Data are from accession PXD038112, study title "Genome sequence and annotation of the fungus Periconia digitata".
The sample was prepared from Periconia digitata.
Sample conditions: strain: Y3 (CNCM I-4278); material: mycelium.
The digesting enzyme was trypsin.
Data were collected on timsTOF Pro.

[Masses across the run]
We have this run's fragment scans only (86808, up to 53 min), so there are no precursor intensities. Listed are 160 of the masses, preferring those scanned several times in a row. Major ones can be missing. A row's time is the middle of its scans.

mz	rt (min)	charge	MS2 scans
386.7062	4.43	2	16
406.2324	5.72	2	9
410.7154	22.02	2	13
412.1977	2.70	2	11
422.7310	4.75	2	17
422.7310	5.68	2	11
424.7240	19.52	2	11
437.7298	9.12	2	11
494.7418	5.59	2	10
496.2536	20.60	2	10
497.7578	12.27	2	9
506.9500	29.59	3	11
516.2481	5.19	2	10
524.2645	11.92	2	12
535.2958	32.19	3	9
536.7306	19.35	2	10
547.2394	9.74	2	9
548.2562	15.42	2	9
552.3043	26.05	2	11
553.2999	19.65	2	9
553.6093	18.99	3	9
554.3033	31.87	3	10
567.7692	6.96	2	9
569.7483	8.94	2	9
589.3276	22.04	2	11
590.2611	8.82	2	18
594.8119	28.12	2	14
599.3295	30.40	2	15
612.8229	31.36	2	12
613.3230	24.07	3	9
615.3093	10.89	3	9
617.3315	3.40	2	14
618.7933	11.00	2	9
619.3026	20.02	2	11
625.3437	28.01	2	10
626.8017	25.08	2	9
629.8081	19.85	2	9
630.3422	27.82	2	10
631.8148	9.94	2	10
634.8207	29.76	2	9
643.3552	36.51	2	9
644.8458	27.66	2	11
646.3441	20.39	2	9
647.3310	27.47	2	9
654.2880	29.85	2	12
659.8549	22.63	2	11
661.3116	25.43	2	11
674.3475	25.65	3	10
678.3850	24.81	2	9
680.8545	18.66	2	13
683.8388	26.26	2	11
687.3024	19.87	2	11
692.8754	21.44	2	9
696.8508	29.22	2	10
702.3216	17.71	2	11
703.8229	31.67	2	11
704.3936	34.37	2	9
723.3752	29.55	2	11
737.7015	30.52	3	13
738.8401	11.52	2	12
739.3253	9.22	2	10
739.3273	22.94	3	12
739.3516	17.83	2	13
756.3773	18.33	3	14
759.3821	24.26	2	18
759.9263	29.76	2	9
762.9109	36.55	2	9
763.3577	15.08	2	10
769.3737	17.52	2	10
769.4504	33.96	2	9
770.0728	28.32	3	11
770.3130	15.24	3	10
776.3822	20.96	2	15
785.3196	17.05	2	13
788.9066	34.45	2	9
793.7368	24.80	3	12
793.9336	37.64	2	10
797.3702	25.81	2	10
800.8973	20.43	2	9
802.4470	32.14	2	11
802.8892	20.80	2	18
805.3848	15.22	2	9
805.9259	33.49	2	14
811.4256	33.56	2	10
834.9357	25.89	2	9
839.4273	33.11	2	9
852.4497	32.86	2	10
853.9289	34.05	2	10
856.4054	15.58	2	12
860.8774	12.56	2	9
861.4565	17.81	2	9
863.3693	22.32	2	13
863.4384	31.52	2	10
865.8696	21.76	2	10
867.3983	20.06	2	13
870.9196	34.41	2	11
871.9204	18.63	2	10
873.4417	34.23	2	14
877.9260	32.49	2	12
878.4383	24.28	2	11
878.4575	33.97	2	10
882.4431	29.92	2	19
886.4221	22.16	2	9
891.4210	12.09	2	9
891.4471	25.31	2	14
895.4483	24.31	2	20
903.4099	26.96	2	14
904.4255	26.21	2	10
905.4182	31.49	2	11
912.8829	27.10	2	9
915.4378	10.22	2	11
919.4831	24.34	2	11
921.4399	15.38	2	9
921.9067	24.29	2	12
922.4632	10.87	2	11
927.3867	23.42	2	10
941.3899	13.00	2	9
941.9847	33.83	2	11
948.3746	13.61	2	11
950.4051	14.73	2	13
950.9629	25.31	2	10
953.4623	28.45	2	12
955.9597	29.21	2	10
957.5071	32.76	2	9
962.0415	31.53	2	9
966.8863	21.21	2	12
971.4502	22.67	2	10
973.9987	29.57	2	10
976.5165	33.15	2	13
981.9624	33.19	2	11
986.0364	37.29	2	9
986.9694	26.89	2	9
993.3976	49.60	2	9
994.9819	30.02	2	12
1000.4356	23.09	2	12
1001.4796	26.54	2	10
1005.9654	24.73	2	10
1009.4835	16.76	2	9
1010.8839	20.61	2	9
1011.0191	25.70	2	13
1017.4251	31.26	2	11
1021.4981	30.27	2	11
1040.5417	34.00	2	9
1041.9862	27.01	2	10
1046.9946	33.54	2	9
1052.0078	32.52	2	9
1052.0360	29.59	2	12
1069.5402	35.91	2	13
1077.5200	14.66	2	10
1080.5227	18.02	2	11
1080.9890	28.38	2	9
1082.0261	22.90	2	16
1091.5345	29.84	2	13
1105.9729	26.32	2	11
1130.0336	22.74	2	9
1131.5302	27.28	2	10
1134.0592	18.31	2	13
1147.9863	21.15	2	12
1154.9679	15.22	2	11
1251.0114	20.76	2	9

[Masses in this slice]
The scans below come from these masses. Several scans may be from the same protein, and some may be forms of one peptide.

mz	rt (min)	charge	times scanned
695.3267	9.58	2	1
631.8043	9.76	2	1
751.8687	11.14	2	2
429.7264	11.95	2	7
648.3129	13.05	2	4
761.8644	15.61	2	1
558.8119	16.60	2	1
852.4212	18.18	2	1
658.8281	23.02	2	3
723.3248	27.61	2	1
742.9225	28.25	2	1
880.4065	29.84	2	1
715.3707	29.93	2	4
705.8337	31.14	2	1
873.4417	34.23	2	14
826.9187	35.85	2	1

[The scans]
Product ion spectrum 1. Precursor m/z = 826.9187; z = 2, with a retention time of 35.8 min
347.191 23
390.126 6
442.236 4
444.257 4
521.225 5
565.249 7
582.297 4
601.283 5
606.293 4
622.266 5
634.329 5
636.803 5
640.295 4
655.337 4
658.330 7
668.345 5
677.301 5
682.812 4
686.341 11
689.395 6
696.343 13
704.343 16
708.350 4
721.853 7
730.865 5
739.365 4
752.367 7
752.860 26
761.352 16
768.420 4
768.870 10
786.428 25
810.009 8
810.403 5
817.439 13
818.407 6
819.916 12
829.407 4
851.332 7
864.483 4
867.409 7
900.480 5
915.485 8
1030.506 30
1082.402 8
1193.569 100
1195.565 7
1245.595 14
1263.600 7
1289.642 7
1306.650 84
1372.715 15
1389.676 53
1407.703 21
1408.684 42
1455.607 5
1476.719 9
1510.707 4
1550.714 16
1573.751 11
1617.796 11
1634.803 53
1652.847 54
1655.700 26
Proposed peptides:
1. KLTSQEVEDYLTNL [strong]
Annotated peaks: [(347.191, "y3+"), (521.225, "internal-EDYL"), (704.343, "b12++"), (752.367, "b13-H2O++"), (752.860, "b13-NH3++"), (768.420, "b7-H2O+"), (786.428, "b7+"), (818.407, "p-NH3++"), (867.409, "y7+"), (915.485, "b8+"), (1030.506, "b9+"), (1193.569, "b10+"), (1289.642, "b11-NH3+"), (1306.650, "b11+"), (1389.676, "b12-H2O+"), (1407.703, "b12+"), (1652.847, "p+")]

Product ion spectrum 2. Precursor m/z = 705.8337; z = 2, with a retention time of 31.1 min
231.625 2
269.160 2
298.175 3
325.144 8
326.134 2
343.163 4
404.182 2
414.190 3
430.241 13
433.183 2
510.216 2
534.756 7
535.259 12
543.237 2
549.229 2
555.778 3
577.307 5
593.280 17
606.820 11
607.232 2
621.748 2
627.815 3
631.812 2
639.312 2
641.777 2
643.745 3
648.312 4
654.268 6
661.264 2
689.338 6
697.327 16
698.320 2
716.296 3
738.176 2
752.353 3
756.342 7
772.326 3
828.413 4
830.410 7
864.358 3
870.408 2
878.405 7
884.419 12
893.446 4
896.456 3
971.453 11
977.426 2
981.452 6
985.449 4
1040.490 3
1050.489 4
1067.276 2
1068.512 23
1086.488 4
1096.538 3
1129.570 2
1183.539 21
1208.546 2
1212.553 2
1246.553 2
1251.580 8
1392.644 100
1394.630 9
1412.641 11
Proposed peptides:
1. QVDPSGSYFPWK [very strong]
Annotated peaks: [(325.144, "b3-H2O+"), (326.134, "b3-NH3+"), (343.163, "b3+"), (430.241, "y3+"), (510.216, "b5-NH3+"), (534.756, "y9++"), (577.307, "y4+"), (654.268, "b7-NH3+"), (697.327, "p-NH3++"), (884.419, "y7+"), (971.453, "y8+"), (1050.489, "y9-H2O+"), (1068.512, "y9+"), (1183.539, "y10+"), (1246.553, "b11-H2O+")]

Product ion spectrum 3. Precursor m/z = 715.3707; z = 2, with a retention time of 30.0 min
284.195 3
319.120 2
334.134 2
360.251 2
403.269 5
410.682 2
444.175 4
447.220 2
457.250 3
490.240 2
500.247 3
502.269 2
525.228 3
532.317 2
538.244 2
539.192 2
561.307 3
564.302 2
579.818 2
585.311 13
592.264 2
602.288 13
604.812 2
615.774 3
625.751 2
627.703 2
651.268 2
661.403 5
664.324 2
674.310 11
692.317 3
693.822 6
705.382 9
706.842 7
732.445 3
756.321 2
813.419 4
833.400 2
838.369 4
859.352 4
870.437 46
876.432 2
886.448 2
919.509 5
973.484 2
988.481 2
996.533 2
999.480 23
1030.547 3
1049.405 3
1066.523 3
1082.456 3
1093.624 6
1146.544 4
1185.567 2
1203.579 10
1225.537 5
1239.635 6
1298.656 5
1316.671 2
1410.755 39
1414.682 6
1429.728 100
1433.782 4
Proposed peptides:
1. LLGFEGVEGAQGPR [very strong]
Annotated peaks: [(284.195, "b3+"), (447.220, "internal-LGFE"), (457.250, "y4+"), (500.247, "y10++"), (585.311, "y6+"), (602.288, "y12++"), (813.419, "y8+"), (870.437, "y9+"), (973.484, "b10+"), (999.480, "y10+"), (1146.544, "y11+"), (1185.567, "y12-H2O+"), (1203.579, "y12+"), (1298.656, "y13-H2O+"), (1316.671, "y13+"), (1429.728, "p+")]

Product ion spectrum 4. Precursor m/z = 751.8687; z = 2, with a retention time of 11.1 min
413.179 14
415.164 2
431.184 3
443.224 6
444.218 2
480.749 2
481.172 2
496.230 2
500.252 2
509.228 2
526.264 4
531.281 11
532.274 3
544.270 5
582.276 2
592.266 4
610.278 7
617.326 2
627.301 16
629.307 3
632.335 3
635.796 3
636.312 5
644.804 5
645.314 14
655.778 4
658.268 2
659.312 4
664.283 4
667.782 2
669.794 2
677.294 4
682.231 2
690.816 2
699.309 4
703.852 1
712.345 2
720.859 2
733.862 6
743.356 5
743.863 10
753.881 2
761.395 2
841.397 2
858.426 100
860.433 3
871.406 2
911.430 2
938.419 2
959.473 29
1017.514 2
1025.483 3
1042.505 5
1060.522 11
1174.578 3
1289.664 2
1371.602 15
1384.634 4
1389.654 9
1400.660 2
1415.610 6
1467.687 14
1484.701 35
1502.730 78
Proposed peptides:
1. LTNNTTPETPSATR [very strong]
Annotated peaks: [(431.184, "internal-TNNT"), (443.224, "b4+"), (526.264, "b5-H2O+"), (531.281, "y5+"), (544.270, "b5+"), (617.326, "a6+"), (627.301, "b6-H2O+"), (632.335, "y6+"), (635.796, "y12-H2O++"), (644.804, "y12++"), (645.314, "b6+"), (743.356, "p-NH3++"), (841.397, "y8-NH3+"), (858.426, "y8+"), (871.406, "b8+"), (959.473, "y9+"), (1042.505, "y10-H2O+"), (1060.522, "y10+"), (1174.578, "y11+"), (1389.654, "y13+"), (1502.730, "p+")]

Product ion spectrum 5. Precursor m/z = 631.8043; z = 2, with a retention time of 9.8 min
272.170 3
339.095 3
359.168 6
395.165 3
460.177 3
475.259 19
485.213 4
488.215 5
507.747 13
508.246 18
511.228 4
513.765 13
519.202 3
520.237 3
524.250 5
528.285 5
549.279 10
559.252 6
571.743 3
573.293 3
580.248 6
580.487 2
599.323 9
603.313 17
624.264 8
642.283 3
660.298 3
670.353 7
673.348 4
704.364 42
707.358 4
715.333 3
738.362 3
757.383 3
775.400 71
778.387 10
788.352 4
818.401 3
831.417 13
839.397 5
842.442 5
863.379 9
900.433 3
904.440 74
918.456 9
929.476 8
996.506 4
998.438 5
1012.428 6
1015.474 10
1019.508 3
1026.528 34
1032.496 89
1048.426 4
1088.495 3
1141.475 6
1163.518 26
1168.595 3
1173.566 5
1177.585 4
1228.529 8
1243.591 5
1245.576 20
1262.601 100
Proposed peptides:
1. VMQEATQSGGVR [very strong]
Annotated peaks: [(359.168, "b3+"), (475.259, "y5+"), (488.215, "b4+"), (507.747, "y10-H2O++"), (508.246, "y10-NH3++"), (559.252, "b5+"), (603.313, "y6+"), (642.283, "b6-H2O+"), (660.298, "b6+"), (704.364, "y7+"), (757.383, "y8-H2O+"), (775.400, "y8+"), (788.352, "b7+"), (904.440, "y9+"), (1015.474, "y10-NH3+"), (1032.496, "y10+"), (1088.495, "b11+"), (1262.601, "p+")]

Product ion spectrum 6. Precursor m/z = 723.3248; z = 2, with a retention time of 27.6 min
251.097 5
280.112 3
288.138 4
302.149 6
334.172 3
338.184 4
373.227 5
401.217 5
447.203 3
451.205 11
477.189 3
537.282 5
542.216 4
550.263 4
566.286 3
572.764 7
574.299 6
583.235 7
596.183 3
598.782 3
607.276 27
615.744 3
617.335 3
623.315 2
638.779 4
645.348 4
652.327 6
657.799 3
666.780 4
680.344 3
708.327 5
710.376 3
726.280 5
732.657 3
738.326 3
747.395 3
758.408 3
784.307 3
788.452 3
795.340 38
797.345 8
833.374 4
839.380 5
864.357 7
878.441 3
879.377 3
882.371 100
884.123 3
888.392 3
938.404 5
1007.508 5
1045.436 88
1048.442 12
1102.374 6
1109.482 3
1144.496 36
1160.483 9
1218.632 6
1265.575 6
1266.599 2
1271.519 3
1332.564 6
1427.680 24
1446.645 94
Proposed peptides:
1. IGMVYSGMGPDYR [very strong]
Annotated peaks: [(288.138, "internal-GMV"), (302.149, "b3+"), (338.184, "y2+"), (373.227, "a4+"), (401.217, "b4+"), (550.263, "y4+"), (572.764, "y10++"), (607.276, "y5+"), (666.780, "y12++"), (708.327, "b7+"), (738.326, "y6+"), (795.340, "y7+"), (839.380, "b8+"), (864.357, "y8-H2O+"), (882.371, "y8+"), (1045.436, "y9+"), (1144.496, "y10+"), (1271.519, "b12+"), (1332.564, "y12+")]

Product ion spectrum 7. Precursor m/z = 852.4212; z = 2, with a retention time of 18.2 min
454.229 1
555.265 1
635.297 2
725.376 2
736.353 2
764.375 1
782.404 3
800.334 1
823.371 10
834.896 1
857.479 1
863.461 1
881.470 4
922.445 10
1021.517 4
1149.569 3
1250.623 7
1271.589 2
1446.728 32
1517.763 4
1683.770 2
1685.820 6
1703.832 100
Proposed peptides:
1. EGAPVTQVVSTSDQASK [very strong]
Annotated peaks: [(454.229, "b5+"), (635.297, "y6+"), (736.353, "y7+"), (782.404, "b8+"), (823.371, "y8+"), (863.461, "b9-H2O+"), (881.470, "b9+"), (922.445, "y9+"), (1021.517, "y10+"), (1149.569, "y11+"), (1250.623, "y12+"), (1271.589, "b13+"), (1446.728, "y14+"), (1517.763, "y15+"), (1703.832, "p+")]

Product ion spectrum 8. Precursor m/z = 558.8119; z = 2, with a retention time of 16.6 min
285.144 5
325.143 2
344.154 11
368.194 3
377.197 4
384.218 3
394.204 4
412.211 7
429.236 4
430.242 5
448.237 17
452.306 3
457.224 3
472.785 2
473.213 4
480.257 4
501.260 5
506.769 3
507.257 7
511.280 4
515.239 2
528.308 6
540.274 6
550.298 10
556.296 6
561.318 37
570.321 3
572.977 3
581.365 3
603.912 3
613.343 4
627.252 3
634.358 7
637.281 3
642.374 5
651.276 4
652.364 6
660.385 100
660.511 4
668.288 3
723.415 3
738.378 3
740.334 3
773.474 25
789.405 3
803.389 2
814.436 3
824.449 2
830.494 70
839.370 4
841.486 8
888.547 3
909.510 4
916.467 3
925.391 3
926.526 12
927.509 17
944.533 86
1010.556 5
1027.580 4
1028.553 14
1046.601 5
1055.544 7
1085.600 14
Proposed peptides:
1. ATNGIVLATEK [very strong]
Annotated peaks: [(344.154, "b4+"), (377.197, "y3+"), (448.237, "y4+"), (528.308, "a6+"), (550.298, "p-NH3++"), (556.296, "b6+"), (561.318, "y5+"), (642.374, "y6-H2O+"), (652.364, "b7-NH3+"), (660.385, "y6+"), (723.415, "b8-NH3+"), (773.474, "y7+"), (824.449, "b9-NH3+"), (830.494, "y8+"), (841.486, "b9+"), (926.526, "y9-H2O+"), (927.509, "y9-NH3+"), (944.533, "y9+"), (1027.580, "y10-H2O+"), (1028.553, "y10-NH3+")]

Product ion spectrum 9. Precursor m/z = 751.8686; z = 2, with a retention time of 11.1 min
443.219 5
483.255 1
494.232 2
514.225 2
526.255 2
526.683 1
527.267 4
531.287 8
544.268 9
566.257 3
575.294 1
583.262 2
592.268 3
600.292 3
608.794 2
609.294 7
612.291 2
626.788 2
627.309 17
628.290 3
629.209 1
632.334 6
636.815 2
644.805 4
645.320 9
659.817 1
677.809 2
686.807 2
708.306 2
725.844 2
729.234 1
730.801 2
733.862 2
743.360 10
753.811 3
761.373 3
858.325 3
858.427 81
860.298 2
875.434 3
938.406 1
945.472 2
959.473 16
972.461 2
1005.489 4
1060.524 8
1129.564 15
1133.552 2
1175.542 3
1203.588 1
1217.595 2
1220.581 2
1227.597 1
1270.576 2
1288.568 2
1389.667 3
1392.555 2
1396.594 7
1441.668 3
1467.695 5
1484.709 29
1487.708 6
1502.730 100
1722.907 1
The same precursor as scan 4 and at about the same time. Shared peaks include that scan's b6+, y5+, y6+, y8+, y9+, y10+, y12++ and y13+.
Proposed peptides:
1. LTNNTTPETPSATR [very strong]
Annotated peaks: [(443.219, "b4+"), (526.255, "b5-H2O+"), (531.287, "y5+"), (544.268, "b5+"), (627.309, "b6-H2O+"), (628.290, "b6-NH3+"), (632.334, "y6+"), (644.805, "y12++"), (645.320, "b6+"), (686.807, "y13-NH3++"), (743.360, "p-NH3++"), (761.373, "y7+"), (858.427, "y8+"), (959.473, "y9+"), (972.461, "b9+"), (1060.524, "y10+"), (1227.597, "b12+"), (1389.667, "y13+"), (1502.730, "p+")]

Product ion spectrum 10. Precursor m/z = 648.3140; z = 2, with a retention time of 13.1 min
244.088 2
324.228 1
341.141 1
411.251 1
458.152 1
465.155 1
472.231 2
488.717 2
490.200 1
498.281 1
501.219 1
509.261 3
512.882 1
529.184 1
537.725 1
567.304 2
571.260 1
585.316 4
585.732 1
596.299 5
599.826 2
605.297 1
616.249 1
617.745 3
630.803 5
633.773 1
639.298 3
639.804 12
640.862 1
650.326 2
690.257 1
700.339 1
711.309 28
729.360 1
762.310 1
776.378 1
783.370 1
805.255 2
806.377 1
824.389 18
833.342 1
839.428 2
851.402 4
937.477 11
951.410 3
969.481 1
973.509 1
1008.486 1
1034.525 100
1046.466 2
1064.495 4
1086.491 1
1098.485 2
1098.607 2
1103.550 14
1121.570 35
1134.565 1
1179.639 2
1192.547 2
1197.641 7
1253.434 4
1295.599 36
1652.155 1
Proposed peptides:
1. SSSPLIDSTSSSK [very strong]
Annotated peaks: [(244.088, "b3-H2O+"), (341.141, "b4-H2O+"), (472.231, "b5+"), (509.261, "y5+"), (567.304, "b6-H2O+"), (585.316, "b6+"), (596.299, "y6+"), (639.298, "p-H2O++"), (639.804, "p-NH3++"), (700.339, "b7+"), (711.309, "y7+"), (806.377, "y8-H2O+"), (824.389, "y8+"), (937.477, "y9+"), (1034.525, "y10+"), (1103.550, "y11-H2O+"), (1121.570, "y11+")]

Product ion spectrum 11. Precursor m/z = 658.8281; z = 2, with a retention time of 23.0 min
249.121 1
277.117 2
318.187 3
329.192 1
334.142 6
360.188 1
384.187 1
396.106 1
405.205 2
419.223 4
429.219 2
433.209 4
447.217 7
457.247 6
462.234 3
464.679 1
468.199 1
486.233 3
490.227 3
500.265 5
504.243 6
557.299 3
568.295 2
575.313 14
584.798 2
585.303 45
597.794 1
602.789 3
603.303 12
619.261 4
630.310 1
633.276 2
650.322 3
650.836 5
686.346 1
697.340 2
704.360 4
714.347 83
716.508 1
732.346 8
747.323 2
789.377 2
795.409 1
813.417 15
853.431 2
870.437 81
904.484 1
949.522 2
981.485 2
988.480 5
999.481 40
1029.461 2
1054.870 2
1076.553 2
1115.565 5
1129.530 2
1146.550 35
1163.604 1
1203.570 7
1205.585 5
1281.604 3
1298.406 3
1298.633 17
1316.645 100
Compared with scan 3, this peptide measures about 113.09 Da lighter. The peaks in common include that scan's y4+, y6+, y8+, y9+, y10+, y11+ and y12+.
Proposed peptides:
1. LGFEGVEGAQGPR [very strong]
Annotated peaks: [(249.121, "internal-FE-CO"), (277.117, "internal-FE"), (318.187, "b3+"), (329.192, "y3+"), (429.219, "b4-H2O+"), (433.209, "internal-FEGV"), (447.217, "b4+"), (457.247, "y4+"), (486.233, "b5-H2O+"), (504.243, "b5+"), (568.295, "y6-NH3+"), (575.313, "a6+"), (585.303, "y6+"), (603.303, "b6+"), (650.322, "p-NH3++"), (704.360, "a7+"), (714.347, "y7+"), (732.346, "b7+"), (789.377, "b8+"), (795.409, "y8-H2O+"), (813.417, "y8+"), (853.431, "y9-NH3+"), (870.437, "y9+"), (981.485, "y10-H2O+"), (988.480, "b10+"), (999.481, "y10+"), (1129.530, "y11-NH3+"), (1146.550, "y11+"), (1203.570, "y12+"), (1316.645, "p+")]

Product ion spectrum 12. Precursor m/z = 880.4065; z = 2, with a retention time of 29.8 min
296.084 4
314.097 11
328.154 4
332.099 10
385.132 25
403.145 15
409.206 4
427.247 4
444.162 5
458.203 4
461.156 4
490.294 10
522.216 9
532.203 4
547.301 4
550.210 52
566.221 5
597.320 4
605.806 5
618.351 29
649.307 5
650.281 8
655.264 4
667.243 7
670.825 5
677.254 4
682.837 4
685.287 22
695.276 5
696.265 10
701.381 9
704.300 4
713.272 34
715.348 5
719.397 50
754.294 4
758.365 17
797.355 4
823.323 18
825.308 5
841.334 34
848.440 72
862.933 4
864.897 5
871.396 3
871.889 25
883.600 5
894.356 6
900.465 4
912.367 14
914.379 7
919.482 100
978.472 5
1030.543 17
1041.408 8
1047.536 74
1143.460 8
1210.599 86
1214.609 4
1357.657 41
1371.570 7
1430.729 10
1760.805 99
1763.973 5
Proposed peptides:
1. DESAFYQAETQTLTR [very strong]
Annotated peaks: [(314.097, "b3-H2O+"), (385.132, "b4-H2O+"), (403.145, "b4+"), (490.294, "y4+"), (522.216, "a5+"), (532.203, "b5-H2O+"), (550.210, "b5+"), (605.806, "y10++"), (618.351, "y5+"), (670.825, "y11-NH3++"), (701.381, "y6-H2O+"), (713.272, "b6+"), (719.397, "y6+"), (758.365, "y13++"), (823.323, "b7-H2O+"), (841.334, "b7+"), (848.440, "y7+"), (871.396, "p-H2O++"), (871.889, "p-NH3++"), (894.356, "b8-H2O+"), (912.367, "b8+"), (919.482, "y8+"), (1041.408, "b9+"), (1047.536, "y9+"), (1210.599, "y10+"), (1357.657, "y11+"), (1371.570, "b12+")]

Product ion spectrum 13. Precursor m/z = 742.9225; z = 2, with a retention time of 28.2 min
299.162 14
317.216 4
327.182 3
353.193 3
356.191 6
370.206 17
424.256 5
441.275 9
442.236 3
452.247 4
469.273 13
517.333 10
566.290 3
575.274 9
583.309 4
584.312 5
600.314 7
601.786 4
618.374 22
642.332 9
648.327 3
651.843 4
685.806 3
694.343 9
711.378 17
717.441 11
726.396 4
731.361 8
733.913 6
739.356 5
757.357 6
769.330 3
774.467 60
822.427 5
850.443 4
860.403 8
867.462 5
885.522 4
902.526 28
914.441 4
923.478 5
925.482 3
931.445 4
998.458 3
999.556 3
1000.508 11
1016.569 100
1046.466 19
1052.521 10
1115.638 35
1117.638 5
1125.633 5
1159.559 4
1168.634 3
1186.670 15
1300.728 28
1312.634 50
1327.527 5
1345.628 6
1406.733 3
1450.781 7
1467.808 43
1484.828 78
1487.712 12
Proposed peptides:
1. ALNAVNQGVTSLGIK [very strong]
Annotated peaks: [(317.216, "y3+"), (370.206, "b4+"), (452.247, "b5-NH3+"), (469.273, "b5+"), (517.333, "y5+"), (566.290, "b6-NH3+"), (583.309, "b6+"), (618.374, "y6+"), (694.343, "b7-NH3+"), (711.378, "b7+"), (717.441, "y7+"), (733.913, "p-H2O++"), (774.467, "y8+"), (850.443, "b9-NH3+"), (867.462, "b9+"), (902.526, "y9+"), (999.556, "y10-NH3+"), (1016.569, "y10+"), (1115.638, "y11+"), (1168.634, "b12+"), (1186.670, "y12+"), (1300.728, "y13+"), (1484.828, "p+")]

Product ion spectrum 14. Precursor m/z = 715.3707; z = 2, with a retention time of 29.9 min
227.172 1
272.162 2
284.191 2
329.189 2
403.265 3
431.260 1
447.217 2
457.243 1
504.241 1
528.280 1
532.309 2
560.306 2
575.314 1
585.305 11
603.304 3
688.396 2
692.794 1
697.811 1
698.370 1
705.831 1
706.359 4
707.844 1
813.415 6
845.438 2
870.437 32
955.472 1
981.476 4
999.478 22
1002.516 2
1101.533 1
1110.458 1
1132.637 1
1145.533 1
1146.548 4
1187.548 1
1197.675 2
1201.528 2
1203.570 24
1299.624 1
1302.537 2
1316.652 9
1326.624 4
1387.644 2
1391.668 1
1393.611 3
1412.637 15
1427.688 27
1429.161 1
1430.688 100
Same precursor as scan 3 and at about the same time. The peaks in common include that scan's y4+, y6+, y8+, y9+, y10+, y11+, y12+ and y13+.
Proposed peptides:
1. LLGFEGVEGAQGPR [very strong]
Annotated peaks: [(227.172, "b2+"), (284.191, "b3+"), (329.189, "y3+"), (403.265, "a4+"), (431.260, "b4+"), (447.217, "internal-LGFE"), (457.243, "y4+"), (528.280, "y5+"), (532.309, "a5+"), (560.306, "b5+"), (585.305, "y6+"), (698.370, "b7-H2O+"), (706.359, "p-H2O++"), (813.415, "y8+"), (845.438, "b8+"), (870.437, "y9+"), (955.472, "b10-H2O+"), (981.476, "y10-H2O+"), (999.478, "y10+"), (1101.533, "b11+"), (1146.548, "y11+"), (1203.570, "y12+"), (1299.624, "y13-NH3+"), (1316.652, "y13+")]

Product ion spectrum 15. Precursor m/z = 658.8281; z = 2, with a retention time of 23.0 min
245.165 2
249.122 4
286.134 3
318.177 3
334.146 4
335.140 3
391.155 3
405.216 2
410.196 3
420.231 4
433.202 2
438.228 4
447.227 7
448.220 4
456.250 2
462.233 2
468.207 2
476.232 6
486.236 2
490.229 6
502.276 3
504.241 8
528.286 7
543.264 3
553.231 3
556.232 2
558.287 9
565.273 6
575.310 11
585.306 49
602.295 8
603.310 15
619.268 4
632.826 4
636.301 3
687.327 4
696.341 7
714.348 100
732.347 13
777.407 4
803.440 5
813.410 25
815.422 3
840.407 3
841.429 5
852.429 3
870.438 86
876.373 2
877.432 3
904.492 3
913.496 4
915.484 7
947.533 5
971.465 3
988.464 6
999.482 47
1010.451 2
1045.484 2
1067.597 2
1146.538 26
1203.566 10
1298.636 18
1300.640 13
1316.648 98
Same precursor as scan 11 and at about the same time. Shared peaks include scan 11's b10+, y6+, y7+, y8+, y9+, y10+, y11+ and y12+.
Proposed peptides:
1. LGFEGVEGAQGPR [very strong]
Annotated peaks: [(318.177, "b3+"), (391.155, "internal-GFEG"), (433.202, "internal-FEGV"), (447.227, "b4+"), (486.236, "b5-H2O+"), (504.241, "b5+"), (528.286, "y5+"), (585.306, "y6+"), (602.295, "y12++"), (603.310, "b6+"), (696.341, "y7-H2O+"), (714.348, "y7+"), (732.347, "b7+"), (813.410, "y8+"), (852.429, "y9-H2O+"), (870.438, "y9+"), (988.464, "b10+"), (999.482, "y10+"), (1045.484, "b11+"), (1146.538, "y11+"), (1203.566, "y12+"), (1316.648, "p+")]

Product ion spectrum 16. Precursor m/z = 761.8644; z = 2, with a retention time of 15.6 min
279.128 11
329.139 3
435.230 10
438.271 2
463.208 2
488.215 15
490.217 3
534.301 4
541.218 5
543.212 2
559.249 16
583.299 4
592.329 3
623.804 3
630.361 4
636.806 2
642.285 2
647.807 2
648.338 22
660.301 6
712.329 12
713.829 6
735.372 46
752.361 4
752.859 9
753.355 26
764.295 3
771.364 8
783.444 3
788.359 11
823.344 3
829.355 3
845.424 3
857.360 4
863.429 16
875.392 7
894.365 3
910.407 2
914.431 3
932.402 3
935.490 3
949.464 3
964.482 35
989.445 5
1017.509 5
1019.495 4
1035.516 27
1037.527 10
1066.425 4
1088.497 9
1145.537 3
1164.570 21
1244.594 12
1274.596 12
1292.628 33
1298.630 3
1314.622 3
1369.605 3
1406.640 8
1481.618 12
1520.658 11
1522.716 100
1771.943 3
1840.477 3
Relative to scan 5, this peptide measures about 260.12 Da heavier. The peaks in common include that scan's b4+, b5+, b6+, b7+ and b11+. Shifted by that mass: that scan's y5+ to 735.372 (y7+ here), y6+ to 863.429 (y8+ here), y7+ to 964.482 (y9+ here), y8+ to 1035.516 (y10+ here), y9+ to 1164.570 (y11+ here).
Proposed peptides:
1. VMQEATQSGGVRPY [very strong]
Annotated peaks: [(279.128, "y2+"), (435.230, "y3+"), (488.215, "b4+"), (534.301, "y4+"), (559.249, "b5+"), (642.285, "b6-H2O+"), (648.338, "y6+"), (660.301, "b6+"), (712.329, "y13++"), (735.372, "y7+"), (752.859, "p-H2O++"), (753.355, "p-NH3++"), (788.359, "b7+"), (845.424, "y8-H2O+"), (863.429, "y8+"), (875.392, "b8+"), (932.402, "b9+"), (964.482, "y9+"), (989.445, "b10+"), (1017.509, "y10-H2O+"), (1035.516, "y10+"), (1088.497, "b11+"), (1164.570, "y11+"), (1244.594, "b12+"), (1274.596, "y12-H2O+"), (1292.628, "y12+"), (1406.640, "y13-NH3+"), (1522.716, "p+")]

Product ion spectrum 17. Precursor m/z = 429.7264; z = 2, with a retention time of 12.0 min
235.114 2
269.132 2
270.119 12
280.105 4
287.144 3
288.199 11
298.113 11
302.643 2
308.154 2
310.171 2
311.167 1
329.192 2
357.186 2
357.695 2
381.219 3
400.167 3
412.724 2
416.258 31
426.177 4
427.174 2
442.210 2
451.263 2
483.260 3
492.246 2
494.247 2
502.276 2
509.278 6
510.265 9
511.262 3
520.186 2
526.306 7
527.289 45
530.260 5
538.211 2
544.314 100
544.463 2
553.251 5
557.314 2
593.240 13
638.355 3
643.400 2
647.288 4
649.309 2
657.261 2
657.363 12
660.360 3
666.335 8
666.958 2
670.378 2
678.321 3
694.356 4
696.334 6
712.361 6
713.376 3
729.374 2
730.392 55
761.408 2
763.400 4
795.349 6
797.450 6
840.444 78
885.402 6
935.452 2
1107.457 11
Proposed peptides: unidentified

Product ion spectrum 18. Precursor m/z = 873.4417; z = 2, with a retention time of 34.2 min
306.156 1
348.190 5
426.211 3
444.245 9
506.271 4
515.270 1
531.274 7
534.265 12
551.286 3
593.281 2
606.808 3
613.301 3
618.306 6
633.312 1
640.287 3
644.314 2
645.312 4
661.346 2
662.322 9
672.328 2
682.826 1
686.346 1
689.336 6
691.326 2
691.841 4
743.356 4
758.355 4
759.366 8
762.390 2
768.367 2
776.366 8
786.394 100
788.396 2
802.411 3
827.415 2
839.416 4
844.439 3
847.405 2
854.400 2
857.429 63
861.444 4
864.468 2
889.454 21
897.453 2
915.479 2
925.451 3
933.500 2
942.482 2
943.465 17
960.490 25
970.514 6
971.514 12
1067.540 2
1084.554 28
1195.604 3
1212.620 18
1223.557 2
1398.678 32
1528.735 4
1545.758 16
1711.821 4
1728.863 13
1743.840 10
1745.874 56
Proposed peptides: unassigned

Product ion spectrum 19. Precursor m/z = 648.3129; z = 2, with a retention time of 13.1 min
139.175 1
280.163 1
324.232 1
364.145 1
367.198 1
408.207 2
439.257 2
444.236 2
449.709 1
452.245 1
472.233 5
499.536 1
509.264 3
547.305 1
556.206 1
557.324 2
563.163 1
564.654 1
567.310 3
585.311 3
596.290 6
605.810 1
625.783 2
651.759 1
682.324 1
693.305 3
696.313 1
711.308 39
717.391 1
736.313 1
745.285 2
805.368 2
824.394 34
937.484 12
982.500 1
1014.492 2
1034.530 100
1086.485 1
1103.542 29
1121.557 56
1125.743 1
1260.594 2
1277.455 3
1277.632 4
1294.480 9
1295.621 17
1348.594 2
Same precursor as scan 10 and at about the same time. The peaks in common include that scan's b6+, y5+, y6+, y7+, y8+, y9+, y10+ and y11+.
Proposed peptides:
1. SSSPLIDSTSSSK [very strong]
Annotated peaks: [(408.207, "y4+"), (472.233, "b5+"), (509.264, "y5+"), (557.324, "a6+"), (567.310, "b6-H2O+"), (585.311, "b6+"), (596.290, "y6+"), (682.324, "b7-H2O+"), (693.305, "y7-H2O+"), (711.308, "y7+"), (824.394, "y8+"), (937.484, "y9+"), (1034.530, "y10+"), (1103.542, "y11-H2O+"), (1121.557, "y11+"), (1295.621, "p+")]

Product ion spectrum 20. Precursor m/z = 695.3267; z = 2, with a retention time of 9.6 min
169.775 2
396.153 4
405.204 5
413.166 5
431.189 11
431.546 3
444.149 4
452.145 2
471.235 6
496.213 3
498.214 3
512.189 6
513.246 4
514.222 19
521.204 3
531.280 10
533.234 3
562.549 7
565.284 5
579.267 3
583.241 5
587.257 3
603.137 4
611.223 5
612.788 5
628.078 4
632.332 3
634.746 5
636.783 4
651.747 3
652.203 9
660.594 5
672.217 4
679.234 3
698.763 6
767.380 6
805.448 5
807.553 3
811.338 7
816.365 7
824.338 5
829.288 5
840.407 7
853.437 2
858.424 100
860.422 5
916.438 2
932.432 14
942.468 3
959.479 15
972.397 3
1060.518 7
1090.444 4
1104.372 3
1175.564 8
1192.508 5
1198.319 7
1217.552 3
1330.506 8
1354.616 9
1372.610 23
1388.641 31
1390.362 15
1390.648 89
Relative to scan 9, this peptide measures about 113.08 Da lighter. Recurring here: scan 9's y5+, y6+, y8+, y9+ and y10+. Shifted by that mass: scan 9's b5+ to 431.189 (b4+ here).
Proposed peptides:
1. TNNTTPETPSATR [moderate]
Annotated peaks: [(431.189, "b4+"), (471.235, "y9-H2O++"), (514.222, "b5-H2O+"), (531.280, "y5+"), (579.267, "y11-NH3++"), (632.332, "y6+"), (840.407, "y8-H2O+"), (858.424, "y8+"), (942.468, "y9-NH3+"), (959.479, "y9+"), (1060.518, "y10+")]

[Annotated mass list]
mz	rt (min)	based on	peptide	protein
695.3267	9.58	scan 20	TNNTTPETPSATR (uncertain)	Uncharacterized protein (A0A9W4UDS1), if the peptide is right
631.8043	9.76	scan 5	VMQEATQSGGVR	Proteasome subunit alpha type (A0A9W4U3A6)
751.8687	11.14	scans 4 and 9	LTNNTTPETPSATR	Uncharacterized protein (A0A9W4UDS1)
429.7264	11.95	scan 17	not assigned	-
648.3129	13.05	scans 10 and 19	SSSPLIDSTSSSK	Proteasome subunit alpha type (A0A9W4U3A6)
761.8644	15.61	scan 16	VMQEATQSGGVRPY	Proteasome subunit alpha type (A0A9W4U3A6)
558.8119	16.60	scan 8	ATNGIVLATEK	Proteasome subunit alpha type (A0A9W4U3A6)
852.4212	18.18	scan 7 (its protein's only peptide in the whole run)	EGAPVTQVVSTSDQASK	Uncharacterized protein (A0A9W4XD05) (rests on one peptide)
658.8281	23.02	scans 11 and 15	LGFEGVEGAQGPR	Proteasome subunit alpha type (A0A9W4U3A6)
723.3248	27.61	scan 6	IGMVYSGMGPDYR	Proteasome subunit alpha type (A0A9W4U3A6)
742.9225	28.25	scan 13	ALNAVNQGVTSLGIK	Proteasome subunit alpha type (A0A9W4U3A6)
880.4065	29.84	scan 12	DESAFYQAETQTLTR	Uncharacterized protein (A0A9W4UDS1)
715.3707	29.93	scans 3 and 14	LLGFEGVEGAQGPR	Proteasome subunit alpha type (A0A9W4U3A6)
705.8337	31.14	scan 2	QVDPSGSYFPWK	Proteasome subunit alpha type (A0A9W4U3A6)
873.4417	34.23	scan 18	not assigned	-
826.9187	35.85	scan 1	KLTSQEVEDYLTNL	Proteasome subunit alpha type (A0A9W4U3A6)

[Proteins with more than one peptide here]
- Scans 1, 2, 3, 5, 6, 8, 10, 11, 13, 14, 15, 16 and 19: 10 peptides of Proteasome subunit alpha type (PDIGIT_LOCUS1636, A0A9W4U3A6). These scans cover residues 24-49, 51-63, 71-83, 117-130, 178-189, 250-263 and 266-279 of its 279 residues.
- Scans 4, 9 and 12: 2 peptides of Uncharacterized protein (PDIGIT_LOCUS7104, A0A9W4UDS1). These scans cover residues 317-331 and 378-391 of its 394 residues. Scan 20 may belong here too.